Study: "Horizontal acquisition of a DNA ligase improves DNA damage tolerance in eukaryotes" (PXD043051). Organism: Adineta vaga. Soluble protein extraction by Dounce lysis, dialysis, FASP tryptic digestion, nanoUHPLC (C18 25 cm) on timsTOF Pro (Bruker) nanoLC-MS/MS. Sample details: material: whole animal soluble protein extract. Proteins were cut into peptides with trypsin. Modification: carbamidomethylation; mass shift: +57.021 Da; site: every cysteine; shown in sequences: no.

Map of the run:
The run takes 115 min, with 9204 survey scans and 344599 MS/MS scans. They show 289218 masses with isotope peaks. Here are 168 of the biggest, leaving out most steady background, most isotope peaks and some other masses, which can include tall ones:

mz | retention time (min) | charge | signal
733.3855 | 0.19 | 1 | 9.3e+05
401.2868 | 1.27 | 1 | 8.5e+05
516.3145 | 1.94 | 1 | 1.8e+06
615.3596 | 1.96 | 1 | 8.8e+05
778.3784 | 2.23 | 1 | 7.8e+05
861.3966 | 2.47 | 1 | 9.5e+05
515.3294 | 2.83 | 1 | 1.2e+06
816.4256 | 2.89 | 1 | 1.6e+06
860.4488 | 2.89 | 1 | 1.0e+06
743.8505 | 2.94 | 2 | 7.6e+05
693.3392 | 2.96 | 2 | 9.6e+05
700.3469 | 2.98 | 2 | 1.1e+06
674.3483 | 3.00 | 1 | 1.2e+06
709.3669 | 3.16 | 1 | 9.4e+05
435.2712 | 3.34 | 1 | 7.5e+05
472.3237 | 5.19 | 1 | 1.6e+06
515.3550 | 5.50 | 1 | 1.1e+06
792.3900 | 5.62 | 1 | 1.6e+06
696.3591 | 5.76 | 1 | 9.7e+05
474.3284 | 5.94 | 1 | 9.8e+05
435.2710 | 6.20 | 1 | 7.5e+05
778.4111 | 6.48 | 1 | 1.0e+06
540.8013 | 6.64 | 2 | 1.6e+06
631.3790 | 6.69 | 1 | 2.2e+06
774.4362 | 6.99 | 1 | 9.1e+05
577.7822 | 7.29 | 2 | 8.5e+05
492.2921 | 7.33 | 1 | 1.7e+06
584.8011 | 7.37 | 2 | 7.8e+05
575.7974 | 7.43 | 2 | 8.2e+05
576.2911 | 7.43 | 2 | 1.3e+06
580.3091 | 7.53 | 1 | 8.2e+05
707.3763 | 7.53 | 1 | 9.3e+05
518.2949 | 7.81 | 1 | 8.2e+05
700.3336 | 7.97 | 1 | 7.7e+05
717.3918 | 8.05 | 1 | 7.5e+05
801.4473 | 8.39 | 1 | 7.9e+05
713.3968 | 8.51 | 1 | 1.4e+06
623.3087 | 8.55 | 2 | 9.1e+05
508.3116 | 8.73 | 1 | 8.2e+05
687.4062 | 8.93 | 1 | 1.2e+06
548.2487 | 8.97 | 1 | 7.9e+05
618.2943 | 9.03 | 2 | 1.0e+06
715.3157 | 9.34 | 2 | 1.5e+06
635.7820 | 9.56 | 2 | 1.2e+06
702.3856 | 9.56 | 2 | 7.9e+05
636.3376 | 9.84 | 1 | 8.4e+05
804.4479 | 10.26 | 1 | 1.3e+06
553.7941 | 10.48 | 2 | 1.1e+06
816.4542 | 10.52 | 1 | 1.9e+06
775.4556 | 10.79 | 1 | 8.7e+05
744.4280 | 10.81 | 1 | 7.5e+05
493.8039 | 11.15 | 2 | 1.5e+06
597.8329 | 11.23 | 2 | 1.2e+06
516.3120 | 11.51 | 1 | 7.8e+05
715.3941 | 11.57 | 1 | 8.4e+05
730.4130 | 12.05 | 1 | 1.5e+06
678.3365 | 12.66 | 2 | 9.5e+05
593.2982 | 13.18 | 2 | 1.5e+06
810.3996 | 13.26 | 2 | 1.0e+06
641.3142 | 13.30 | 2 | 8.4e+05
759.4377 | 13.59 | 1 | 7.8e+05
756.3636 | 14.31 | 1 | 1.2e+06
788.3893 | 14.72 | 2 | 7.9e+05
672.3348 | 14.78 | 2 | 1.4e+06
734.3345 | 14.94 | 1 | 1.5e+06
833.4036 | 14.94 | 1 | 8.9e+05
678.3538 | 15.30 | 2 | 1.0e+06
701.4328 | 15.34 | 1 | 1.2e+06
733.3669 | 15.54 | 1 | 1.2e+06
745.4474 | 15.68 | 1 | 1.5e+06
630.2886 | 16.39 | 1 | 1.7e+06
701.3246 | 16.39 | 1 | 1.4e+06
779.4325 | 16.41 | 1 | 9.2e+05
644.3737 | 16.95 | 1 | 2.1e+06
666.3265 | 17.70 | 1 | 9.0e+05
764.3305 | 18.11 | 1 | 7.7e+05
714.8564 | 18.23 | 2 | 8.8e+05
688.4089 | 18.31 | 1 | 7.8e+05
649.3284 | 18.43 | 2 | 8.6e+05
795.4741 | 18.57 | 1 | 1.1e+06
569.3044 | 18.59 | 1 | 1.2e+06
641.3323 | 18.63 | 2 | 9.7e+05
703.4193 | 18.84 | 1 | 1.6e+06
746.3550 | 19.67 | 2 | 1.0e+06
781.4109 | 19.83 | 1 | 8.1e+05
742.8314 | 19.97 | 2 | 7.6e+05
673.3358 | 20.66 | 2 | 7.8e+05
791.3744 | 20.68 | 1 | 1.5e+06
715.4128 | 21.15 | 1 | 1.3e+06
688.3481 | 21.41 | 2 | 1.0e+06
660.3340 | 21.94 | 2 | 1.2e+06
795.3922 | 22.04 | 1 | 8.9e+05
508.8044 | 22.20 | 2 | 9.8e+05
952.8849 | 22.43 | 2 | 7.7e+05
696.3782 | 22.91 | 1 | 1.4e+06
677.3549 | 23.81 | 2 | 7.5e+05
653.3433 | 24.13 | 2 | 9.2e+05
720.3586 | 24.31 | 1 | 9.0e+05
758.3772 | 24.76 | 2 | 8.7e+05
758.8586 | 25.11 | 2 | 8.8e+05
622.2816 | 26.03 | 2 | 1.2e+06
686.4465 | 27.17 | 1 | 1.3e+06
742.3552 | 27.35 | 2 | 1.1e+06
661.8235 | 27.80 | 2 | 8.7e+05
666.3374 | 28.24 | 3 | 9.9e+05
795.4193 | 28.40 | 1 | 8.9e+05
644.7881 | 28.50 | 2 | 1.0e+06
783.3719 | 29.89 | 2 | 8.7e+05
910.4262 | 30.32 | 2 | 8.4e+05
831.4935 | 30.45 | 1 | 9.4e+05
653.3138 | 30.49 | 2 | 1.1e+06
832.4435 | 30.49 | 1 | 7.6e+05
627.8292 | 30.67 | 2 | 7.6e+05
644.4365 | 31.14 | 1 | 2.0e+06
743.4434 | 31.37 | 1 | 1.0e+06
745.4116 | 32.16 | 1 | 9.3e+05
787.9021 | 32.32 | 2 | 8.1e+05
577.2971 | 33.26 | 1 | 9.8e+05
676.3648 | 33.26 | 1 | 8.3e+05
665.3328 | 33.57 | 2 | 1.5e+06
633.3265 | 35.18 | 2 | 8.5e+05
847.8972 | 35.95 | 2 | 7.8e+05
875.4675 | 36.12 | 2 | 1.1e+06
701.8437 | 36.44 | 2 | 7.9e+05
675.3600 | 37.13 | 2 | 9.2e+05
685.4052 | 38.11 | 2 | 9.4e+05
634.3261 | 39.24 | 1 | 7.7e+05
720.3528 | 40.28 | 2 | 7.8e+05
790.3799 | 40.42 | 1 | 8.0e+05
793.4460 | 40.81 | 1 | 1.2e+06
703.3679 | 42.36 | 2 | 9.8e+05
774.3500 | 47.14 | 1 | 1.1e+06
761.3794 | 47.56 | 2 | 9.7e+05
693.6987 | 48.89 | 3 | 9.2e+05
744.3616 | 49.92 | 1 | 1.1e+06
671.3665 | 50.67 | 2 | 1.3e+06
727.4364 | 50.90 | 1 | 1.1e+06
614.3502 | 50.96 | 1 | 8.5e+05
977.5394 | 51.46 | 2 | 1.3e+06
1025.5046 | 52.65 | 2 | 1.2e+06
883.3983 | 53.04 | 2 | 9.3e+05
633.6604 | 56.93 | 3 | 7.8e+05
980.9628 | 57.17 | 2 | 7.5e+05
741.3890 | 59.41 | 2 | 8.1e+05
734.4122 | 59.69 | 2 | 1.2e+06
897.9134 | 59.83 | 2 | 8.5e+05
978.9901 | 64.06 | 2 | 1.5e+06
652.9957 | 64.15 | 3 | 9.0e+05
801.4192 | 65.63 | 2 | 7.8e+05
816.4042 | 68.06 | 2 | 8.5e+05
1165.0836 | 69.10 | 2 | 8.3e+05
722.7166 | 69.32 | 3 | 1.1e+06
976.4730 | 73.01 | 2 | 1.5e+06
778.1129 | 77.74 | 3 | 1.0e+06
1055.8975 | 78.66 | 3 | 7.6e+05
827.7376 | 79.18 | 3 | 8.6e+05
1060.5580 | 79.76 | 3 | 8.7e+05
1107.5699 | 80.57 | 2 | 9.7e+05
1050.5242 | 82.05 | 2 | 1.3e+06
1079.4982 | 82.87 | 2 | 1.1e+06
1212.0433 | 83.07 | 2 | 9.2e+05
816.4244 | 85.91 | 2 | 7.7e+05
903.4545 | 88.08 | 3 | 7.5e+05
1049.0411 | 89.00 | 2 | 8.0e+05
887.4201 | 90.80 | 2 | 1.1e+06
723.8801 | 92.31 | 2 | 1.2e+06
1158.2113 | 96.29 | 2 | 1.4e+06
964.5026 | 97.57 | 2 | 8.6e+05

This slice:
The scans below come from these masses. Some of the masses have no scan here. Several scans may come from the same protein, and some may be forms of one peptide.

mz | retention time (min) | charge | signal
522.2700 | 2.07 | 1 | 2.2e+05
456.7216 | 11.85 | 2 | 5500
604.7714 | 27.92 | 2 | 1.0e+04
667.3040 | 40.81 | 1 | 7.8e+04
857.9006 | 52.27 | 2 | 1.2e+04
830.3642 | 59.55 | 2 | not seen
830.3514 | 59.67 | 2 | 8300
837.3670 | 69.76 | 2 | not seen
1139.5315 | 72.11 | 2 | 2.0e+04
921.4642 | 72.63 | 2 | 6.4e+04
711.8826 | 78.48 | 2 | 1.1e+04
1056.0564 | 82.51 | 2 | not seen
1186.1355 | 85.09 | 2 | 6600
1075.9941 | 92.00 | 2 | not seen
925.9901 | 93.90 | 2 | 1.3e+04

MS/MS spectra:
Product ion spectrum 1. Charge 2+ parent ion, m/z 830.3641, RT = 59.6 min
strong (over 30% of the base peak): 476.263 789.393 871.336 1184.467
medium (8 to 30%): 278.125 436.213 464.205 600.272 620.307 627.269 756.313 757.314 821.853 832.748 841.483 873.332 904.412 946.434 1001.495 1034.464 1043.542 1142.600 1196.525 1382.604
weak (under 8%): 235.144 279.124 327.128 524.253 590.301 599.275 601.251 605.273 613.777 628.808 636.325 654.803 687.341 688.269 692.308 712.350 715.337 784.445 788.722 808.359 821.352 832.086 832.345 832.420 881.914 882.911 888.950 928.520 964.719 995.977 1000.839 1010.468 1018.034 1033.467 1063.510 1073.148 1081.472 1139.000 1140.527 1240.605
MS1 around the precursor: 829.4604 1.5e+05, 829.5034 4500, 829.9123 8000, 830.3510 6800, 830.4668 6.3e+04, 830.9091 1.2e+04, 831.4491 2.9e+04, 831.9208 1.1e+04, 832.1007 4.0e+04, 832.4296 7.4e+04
Candidates, best first: none found

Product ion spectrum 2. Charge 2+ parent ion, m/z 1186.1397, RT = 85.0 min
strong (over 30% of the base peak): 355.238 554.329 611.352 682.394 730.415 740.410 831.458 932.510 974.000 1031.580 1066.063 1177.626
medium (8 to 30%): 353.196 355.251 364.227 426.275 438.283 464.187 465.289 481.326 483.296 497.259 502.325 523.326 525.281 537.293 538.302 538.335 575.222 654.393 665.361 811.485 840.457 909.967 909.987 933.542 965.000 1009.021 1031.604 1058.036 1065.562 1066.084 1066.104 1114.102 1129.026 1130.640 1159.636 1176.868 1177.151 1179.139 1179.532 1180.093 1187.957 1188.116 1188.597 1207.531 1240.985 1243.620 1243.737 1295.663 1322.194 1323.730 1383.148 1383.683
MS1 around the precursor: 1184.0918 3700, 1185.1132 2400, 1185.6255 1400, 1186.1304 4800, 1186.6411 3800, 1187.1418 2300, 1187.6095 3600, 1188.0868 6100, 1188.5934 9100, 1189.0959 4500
Candidates, best first:
#1 QILAGAGAGTCQIVVTTPMELLK (very strong)
From: Uncharacterized protein (EDS130_LOCUS6239, A0A813W4P3, Adineta ricciae)
Labelled peaks:
730.42	y6
831.46	y7
932.51	y8
682.39	b8
1031.58	y9
554.33	b6
355.24	b3
611.35	b7
1066.06	y21++ 13C
1177.63	prec-NH3++
426.28	b4
665.36	b8-NH3
654.39	a8
840.46	b10
1009.02	y20++
1130.64	y10
1065.56	y21++
483.30	b5
502.33	y4
965.00	y19-NH3++
465.29	b5-H2O
1243.74	y11
1177.15	prec-H2O++
537.29	b6-NH3

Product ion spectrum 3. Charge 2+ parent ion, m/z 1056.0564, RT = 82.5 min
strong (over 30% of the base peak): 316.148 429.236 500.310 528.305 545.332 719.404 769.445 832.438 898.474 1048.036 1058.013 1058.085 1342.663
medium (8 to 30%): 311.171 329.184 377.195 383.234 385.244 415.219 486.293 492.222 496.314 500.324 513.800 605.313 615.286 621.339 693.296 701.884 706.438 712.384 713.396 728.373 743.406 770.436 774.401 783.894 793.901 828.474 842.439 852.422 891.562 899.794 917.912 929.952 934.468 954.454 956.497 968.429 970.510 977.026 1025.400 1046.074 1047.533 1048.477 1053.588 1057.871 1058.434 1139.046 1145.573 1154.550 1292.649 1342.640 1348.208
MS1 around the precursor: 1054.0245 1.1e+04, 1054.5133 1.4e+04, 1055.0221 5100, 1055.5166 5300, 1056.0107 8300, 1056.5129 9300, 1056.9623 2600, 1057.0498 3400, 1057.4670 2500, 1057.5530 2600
Candidates, best first:
#1 SIDLVQLSTNAHNLIDMAR (very strong)
From: Anaphase-promoting complex subunit 5 (XAT740_LOCUS2045, A0A813RI98, Adineta ricciae)
Labelled peaks:
769.45	b7
528.31	b5
1048.04	prec-NH3++ 13C
429.24	b4
316.15	b3
1342.66	y12
832.44	y7
500.31	a5
898.47	y16++
377.20	y3
329.18	int(QLS)
728.37	y13++
492.22	y4
783.89	y14-NH3++
1047.53	prec-NH3++
605.31	y5
311.17	int(QLS-H2O)

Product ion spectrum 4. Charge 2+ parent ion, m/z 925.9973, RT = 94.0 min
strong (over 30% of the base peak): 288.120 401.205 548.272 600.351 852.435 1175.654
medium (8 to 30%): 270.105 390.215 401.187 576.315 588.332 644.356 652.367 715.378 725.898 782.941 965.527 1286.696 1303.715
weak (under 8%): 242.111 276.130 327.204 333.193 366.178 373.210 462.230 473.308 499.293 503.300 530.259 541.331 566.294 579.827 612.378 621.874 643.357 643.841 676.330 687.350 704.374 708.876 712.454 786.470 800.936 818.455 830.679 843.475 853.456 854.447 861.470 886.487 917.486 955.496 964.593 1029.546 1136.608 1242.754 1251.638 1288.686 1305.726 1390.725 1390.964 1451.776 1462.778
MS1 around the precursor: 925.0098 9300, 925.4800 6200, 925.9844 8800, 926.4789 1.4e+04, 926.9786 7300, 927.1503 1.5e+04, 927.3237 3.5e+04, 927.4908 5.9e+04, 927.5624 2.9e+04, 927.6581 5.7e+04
Candidates, best first:
#1 SSILFQPLLHDPLGWK (strong)
From: Uncharacterized protein (BJG266_LOCUS1268, A0A815G8Y5, Adineta steineri)
Labelled peaks:
1175.65	y10
600.35	y5
852.44	y7
588.33	y10++
715.38	y6
576.32	int(PLLHD)
390.22	y3
725.90	y12++
965.53	y8
1286.70	y11-NH3
652.37	y11++
1303.72	y11
643.36	y11-H2O++
333.19	y2
366.18	int(LHD)
579.83	y10-NH3++
643.84	y11-NH3++
503.30	y4

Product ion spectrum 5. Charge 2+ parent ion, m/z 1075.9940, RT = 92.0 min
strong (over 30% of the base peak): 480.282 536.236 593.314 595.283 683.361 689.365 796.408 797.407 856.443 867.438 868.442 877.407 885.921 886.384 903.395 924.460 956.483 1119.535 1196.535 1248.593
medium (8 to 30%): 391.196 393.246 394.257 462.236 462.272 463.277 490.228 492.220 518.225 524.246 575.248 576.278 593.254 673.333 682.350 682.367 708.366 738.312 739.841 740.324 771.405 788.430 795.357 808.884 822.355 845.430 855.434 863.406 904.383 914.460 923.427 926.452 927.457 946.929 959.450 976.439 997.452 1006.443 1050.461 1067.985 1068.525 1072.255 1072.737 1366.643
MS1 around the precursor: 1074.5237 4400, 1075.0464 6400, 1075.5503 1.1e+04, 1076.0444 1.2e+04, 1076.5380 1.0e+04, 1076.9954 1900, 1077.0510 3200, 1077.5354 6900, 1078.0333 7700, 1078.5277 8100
Candidates, best first:
#1 SATFEGFYEYTFLADAYR (very strong)
From: Uncharacterized protein (EDS130_LOCUS44069, A0A815UQB6, Adineta ricciae)
Labelled peaks:
956.48	y8
1248.59	y10
595.28	y5
903.40	b8
536.24	b5
575.25	b6-H2O
740.32	b7
518.23	b5-H2O
524.25	y4
855.43	y7
708.37	y6
593.25	b6

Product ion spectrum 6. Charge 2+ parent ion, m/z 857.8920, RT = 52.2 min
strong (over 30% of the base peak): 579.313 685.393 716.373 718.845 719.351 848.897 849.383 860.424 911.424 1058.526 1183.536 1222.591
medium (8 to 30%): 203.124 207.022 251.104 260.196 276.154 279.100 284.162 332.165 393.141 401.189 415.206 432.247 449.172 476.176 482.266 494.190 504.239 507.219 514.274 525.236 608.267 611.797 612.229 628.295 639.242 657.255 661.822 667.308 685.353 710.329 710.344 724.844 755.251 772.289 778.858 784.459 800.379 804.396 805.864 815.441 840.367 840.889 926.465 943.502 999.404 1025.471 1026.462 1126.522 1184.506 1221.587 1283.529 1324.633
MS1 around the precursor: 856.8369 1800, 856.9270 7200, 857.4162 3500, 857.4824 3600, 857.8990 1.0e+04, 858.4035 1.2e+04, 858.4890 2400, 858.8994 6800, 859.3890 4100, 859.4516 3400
Candidates, best first:
#1 DYNTYDQVHFGDLK (very strong)
From: Tudor domain-containing protein (EDS130_LOCUS26925, A0A814YHW1, Adineta ricciae)
Labelled peaks:
716.37	y6
849.38	prec-NH3++
579.31	y5
1058.53	y9
719.35	y12++ 13C
848.90	prec-H2O++
718.85	y12++
1222.59	y10 13C
661.82	y11++
815.44	y7
494.19	b4
1221.59	y10
943.50	y8
251.10	a2
476.18	b4-H2O
999.40	b8
800.38	y13++
926.47	y8-NH3
657.26	b5
432.25	y4
639.24	b5-H2O
279.10	b2
772.29	b6
260.20	y2
393.14	b3
710.33	y12-NH3++
1283.53	b10
755.25	b6-NH3

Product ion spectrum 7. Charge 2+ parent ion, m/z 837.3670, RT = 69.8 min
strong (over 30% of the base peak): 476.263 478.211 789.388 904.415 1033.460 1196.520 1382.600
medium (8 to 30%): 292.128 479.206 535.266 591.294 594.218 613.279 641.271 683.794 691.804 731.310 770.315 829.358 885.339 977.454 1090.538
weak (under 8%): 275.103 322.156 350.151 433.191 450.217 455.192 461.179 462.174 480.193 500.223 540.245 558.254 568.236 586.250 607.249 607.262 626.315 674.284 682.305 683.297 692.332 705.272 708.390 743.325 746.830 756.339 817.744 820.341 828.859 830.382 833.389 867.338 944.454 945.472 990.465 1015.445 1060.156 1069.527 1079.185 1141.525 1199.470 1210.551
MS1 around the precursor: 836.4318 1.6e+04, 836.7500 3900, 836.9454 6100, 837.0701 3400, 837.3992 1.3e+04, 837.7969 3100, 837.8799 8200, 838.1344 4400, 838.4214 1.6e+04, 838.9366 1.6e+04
Candidates, best first: no peptide assigned

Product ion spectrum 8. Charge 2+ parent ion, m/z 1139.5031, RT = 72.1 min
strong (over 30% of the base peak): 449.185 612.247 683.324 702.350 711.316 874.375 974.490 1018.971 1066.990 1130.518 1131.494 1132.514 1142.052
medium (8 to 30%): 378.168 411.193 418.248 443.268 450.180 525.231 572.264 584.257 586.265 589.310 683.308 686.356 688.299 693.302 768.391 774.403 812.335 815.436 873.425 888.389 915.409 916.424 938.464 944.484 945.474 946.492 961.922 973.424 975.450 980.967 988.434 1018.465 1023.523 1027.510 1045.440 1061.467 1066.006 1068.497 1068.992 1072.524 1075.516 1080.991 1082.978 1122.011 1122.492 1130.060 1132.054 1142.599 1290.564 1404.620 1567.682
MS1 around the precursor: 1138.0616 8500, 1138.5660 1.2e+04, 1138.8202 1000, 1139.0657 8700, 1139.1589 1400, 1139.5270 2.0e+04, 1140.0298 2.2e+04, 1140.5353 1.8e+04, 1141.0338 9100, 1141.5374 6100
Candidates, best first:
#1 FWDYVYNGCEELNNGIER (very strong)
From: Uncharacterized protein (EDS130_LOCUS44069, A0A815UQB6, Adineta ricciae)
Labelled peaks:
711.32	b5
612.25	b4
702.35	y6
874.38	b6
449.19	b3
683.32	a5
1290.56	y11
1567.68	y13
1404.62	y12
944.48	y8
815.44	y7
378.17	int(DYV)
1045.44	b8
988.43	b7
915.41	y15++
693.30	b5-H2O

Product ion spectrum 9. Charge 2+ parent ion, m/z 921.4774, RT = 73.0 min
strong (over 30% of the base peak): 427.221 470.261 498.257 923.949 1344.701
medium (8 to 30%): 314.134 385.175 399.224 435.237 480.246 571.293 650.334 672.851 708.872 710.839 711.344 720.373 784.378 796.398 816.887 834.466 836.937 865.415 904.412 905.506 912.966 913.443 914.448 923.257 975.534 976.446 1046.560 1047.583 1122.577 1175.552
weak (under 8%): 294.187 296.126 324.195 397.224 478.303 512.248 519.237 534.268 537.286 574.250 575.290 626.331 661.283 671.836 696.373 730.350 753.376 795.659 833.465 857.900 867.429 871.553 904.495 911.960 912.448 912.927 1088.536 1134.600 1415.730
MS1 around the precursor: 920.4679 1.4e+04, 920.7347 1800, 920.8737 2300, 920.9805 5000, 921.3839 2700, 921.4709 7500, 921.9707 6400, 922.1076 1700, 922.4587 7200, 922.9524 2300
Candidates, best first: no confident match

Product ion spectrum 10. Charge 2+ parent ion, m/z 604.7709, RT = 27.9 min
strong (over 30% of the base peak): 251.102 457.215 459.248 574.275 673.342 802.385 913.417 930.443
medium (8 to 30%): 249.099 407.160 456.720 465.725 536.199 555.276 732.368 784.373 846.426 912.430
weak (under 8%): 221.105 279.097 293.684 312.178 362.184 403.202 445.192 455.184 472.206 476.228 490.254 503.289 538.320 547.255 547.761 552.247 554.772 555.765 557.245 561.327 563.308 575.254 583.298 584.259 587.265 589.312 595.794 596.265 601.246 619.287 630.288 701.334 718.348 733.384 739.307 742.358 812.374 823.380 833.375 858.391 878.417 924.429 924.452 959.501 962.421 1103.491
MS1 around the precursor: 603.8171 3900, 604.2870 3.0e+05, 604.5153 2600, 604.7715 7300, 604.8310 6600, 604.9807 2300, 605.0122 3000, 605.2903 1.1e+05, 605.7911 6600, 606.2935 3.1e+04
Candidates, best first:
#1 DYQEVDFHR (very strong)
From: Tudor domain-containing protein (EDS130_LOCUS26925, A0A814YHW1, Adineta ricciae)
Labelled peaks:
802.39	y6
673.34	y5
574.28	y4
930.44	y7
457.22	y7-NH3++
913.42	y7-NH3
459.25	y3
251.10	a2
536.20	b4
465.73	y7++
407.16	b3
912.43	y7-H2O
784.37	y6-H2O
456.72	y7-H2O++
312.18	y2
279.10	b2
547.26	y8++
472.21	int(QEVD)
557.25	y4-NH3

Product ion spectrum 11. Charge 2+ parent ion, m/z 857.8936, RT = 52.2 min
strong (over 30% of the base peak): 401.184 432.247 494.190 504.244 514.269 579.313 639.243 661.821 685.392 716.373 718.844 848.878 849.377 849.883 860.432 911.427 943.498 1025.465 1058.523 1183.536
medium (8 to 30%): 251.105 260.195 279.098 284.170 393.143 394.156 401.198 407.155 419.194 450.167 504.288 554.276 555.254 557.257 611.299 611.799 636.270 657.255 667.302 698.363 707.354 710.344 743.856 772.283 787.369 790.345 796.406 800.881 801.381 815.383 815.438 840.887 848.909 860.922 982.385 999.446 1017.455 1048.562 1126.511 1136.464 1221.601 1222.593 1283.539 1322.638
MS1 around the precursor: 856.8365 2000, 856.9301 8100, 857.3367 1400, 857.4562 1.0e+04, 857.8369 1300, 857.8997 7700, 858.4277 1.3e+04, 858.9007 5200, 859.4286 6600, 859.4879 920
The same precursor as scan 6 and at about the same time. Shared peaks include that scan's y5, y6, y7, y8, y9, y10, y11++ and y12++.
Candidates, best first:
#1 DYNTYDQVHFGDLK (very strong)
From: Tudor domain-containing protein (EDS130_LOCUS26925, A0A814YHW1, Adineta ricciae)
Labelled peaks:
716.37	y6
849.88	prec-NH3++ 13C
1058.52	y9
579.31	y5
718.84	y12++
849.38	prec-NH3++
943.50	y8
661.82	y11++
494.19	b4
639.24	b5-H2O
848.88	prec-H2O++
432.25	y4
815.44	y7
1136.46	b9
657.26	b5
710.34	y12-NH3++
279.10	b2
260.20	y2
393.14	b3
251.11	a2
982.39	b8-NH3
611.80	y10++ 13C
1322.64	y11
772.28	b6
611.30	y10++
698.36	y6-H2O
1283.54	b10
407.16	int(YDQ)
1221.60	y10

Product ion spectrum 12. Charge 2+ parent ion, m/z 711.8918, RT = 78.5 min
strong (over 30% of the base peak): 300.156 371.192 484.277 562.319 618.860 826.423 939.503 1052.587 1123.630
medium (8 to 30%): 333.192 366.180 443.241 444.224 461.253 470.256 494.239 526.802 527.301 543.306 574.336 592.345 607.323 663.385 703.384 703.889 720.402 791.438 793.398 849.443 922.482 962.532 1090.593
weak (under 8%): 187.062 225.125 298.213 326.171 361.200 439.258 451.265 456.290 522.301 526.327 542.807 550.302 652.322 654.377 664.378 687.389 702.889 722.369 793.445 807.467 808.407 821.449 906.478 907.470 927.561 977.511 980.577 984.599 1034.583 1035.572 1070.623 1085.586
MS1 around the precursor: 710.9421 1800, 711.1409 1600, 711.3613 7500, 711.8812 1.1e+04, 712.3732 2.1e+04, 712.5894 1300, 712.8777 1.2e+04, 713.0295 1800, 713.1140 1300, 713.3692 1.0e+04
Candidates, best first:
#1 DALALIDHLQWK (very strong)
From: AB hydrolase-1 domain-containing protein (VCS650_LOCUS15755, A0A814I8U4, Adineta steineri)
Labelled peaks:
939.50	y7
826.42	y6
1052.59	y8
371.19	b4
1123.63	y9
300.16	b3
618.86	y10++
562.32	y9++
484.28	b5
574.34	y4
1090.59	b10
461.25	y3
333.19	y2
444.22	y3-NH3
962.53	b9
443.24	y3-H2O
366.18	int(IDH)
703.89	prec-NH3++ 13C
849.44	b8
922.48	y7-NH3
470.26	y7++
703.38	prec-NH3++
494.24	int(DHLQ)
526.80	y8++
702.89	prec-H2O++
654.38	y11++
1035.57	y8-NH3
298.21	int(LAL)
1034.58	y8-H2O
821.45	a8
808.41	y6-H2O

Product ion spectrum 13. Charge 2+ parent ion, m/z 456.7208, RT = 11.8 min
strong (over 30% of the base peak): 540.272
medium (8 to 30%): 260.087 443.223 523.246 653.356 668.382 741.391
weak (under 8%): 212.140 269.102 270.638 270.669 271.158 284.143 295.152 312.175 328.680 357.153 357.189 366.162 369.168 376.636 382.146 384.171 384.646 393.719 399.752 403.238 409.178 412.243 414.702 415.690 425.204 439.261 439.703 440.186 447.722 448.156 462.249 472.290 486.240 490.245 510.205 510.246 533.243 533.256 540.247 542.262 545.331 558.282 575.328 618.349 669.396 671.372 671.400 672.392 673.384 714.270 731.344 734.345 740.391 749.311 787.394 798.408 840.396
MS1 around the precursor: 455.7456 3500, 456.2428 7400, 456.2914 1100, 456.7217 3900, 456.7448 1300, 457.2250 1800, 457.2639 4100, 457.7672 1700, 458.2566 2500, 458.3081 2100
Candidates, best first:
#1 DGSLPMHR (very strong)
From: Uncharacterized protein (EDS130_LOCUS6239, A0A813W4P3, Adineta ricciae)
Labelled peaks:
540.27	y4
443.22	y3
260.09	b3
653.36	y5
523.25	y4-NH3
740.39	y6
447.72	prec-H2O++
295.15	y2-NH3
366.16	int(PMH)
312.18	y2
270.64	y4++

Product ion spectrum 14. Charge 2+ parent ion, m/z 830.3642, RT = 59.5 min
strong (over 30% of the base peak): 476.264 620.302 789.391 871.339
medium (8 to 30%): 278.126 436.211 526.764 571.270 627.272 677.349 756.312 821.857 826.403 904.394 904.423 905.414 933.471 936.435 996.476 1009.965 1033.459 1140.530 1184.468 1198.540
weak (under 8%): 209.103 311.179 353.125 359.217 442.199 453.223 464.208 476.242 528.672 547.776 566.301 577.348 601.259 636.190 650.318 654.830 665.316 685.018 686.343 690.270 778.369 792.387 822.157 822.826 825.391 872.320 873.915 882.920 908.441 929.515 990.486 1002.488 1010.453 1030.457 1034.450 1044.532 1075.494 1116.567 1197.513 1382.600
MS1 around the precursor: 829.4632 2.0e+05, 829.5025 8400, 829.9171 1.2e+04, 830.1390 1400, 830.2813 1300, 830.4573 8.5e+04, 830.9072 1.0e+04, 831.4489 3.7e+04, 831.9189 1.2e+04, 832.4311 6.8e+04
Candidates, best first: no reliable match

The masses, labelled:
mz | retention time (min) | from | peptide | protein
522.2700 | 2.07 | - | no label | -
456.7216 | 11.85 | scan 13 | DGSLPMHR | Uncharacterized protein (A0A813W4P3)
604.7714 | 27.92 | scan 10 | DYQEVDFHR | Tudor domain-containing protein (A0A814YHW1)
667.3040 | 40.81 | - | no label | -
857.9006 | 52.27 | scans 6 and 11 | DYNTYDQVHFGDLK | Tudor domain-containing protein (A0A814YHW1)
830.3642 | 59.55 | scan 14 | no label | -
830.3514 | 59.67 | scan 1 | no label | -
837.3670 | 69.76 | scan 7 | no label | -
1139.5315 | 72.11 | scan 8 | FWDYVYNGCEELNNGIER | Uncharacterized protein (A0A815UQB6)
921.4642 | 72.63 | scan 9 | no label | -
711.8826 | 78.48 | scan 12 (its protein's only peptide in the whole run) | DALALIDHLQWK | AB hydrolase-1 domain-containing protein (A0A814I8U4) (rests on one peptide)
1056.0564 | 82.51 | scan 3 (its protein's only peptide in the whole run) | SIDLVQLSTNAHNLIDMAR | Anaphase-promoting complex subunit 5 (A0A813RI98) (rests on one peptide)
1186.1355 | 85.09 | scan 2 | QILAGAGAGTCQIVVTTPMELLK | Uncharacterized protein (A0A813W4P3)
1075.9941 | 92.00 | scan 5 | SATFEGFYEYTFLADAYR | Uncharacterized protein (A0A815UQB6)
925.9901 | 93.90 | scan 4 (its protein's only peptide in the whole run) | SSILFQPLLHDPLGWK | Uncharacterized protein (A0A815G8Y5) (rests on one peptide)

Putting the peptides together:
- Scans 2 and 13: 2 peptides of Uncharacterized protein (EDS130_LOCUS6239, A0A813W4P3, Adineta ricciae). These scans cover residues 104-134 of its 302 residues.
- Scans 5 and 8: 2 peptides of Uncharacterized protein (EDS130_LOCUS44069, A0A815UQB6, Adineta ricciae). These scans cover residues 242-259 and 696-713 of its 934 residues.
- Scans 6, 10 and 11: 2 peptides of Tudor domain-containing protein (EDS130_LOCUS26925, A0A814YHW1, Adineta ricciae). These scans cover residues 81-89 and 638-651 of its 848 residues.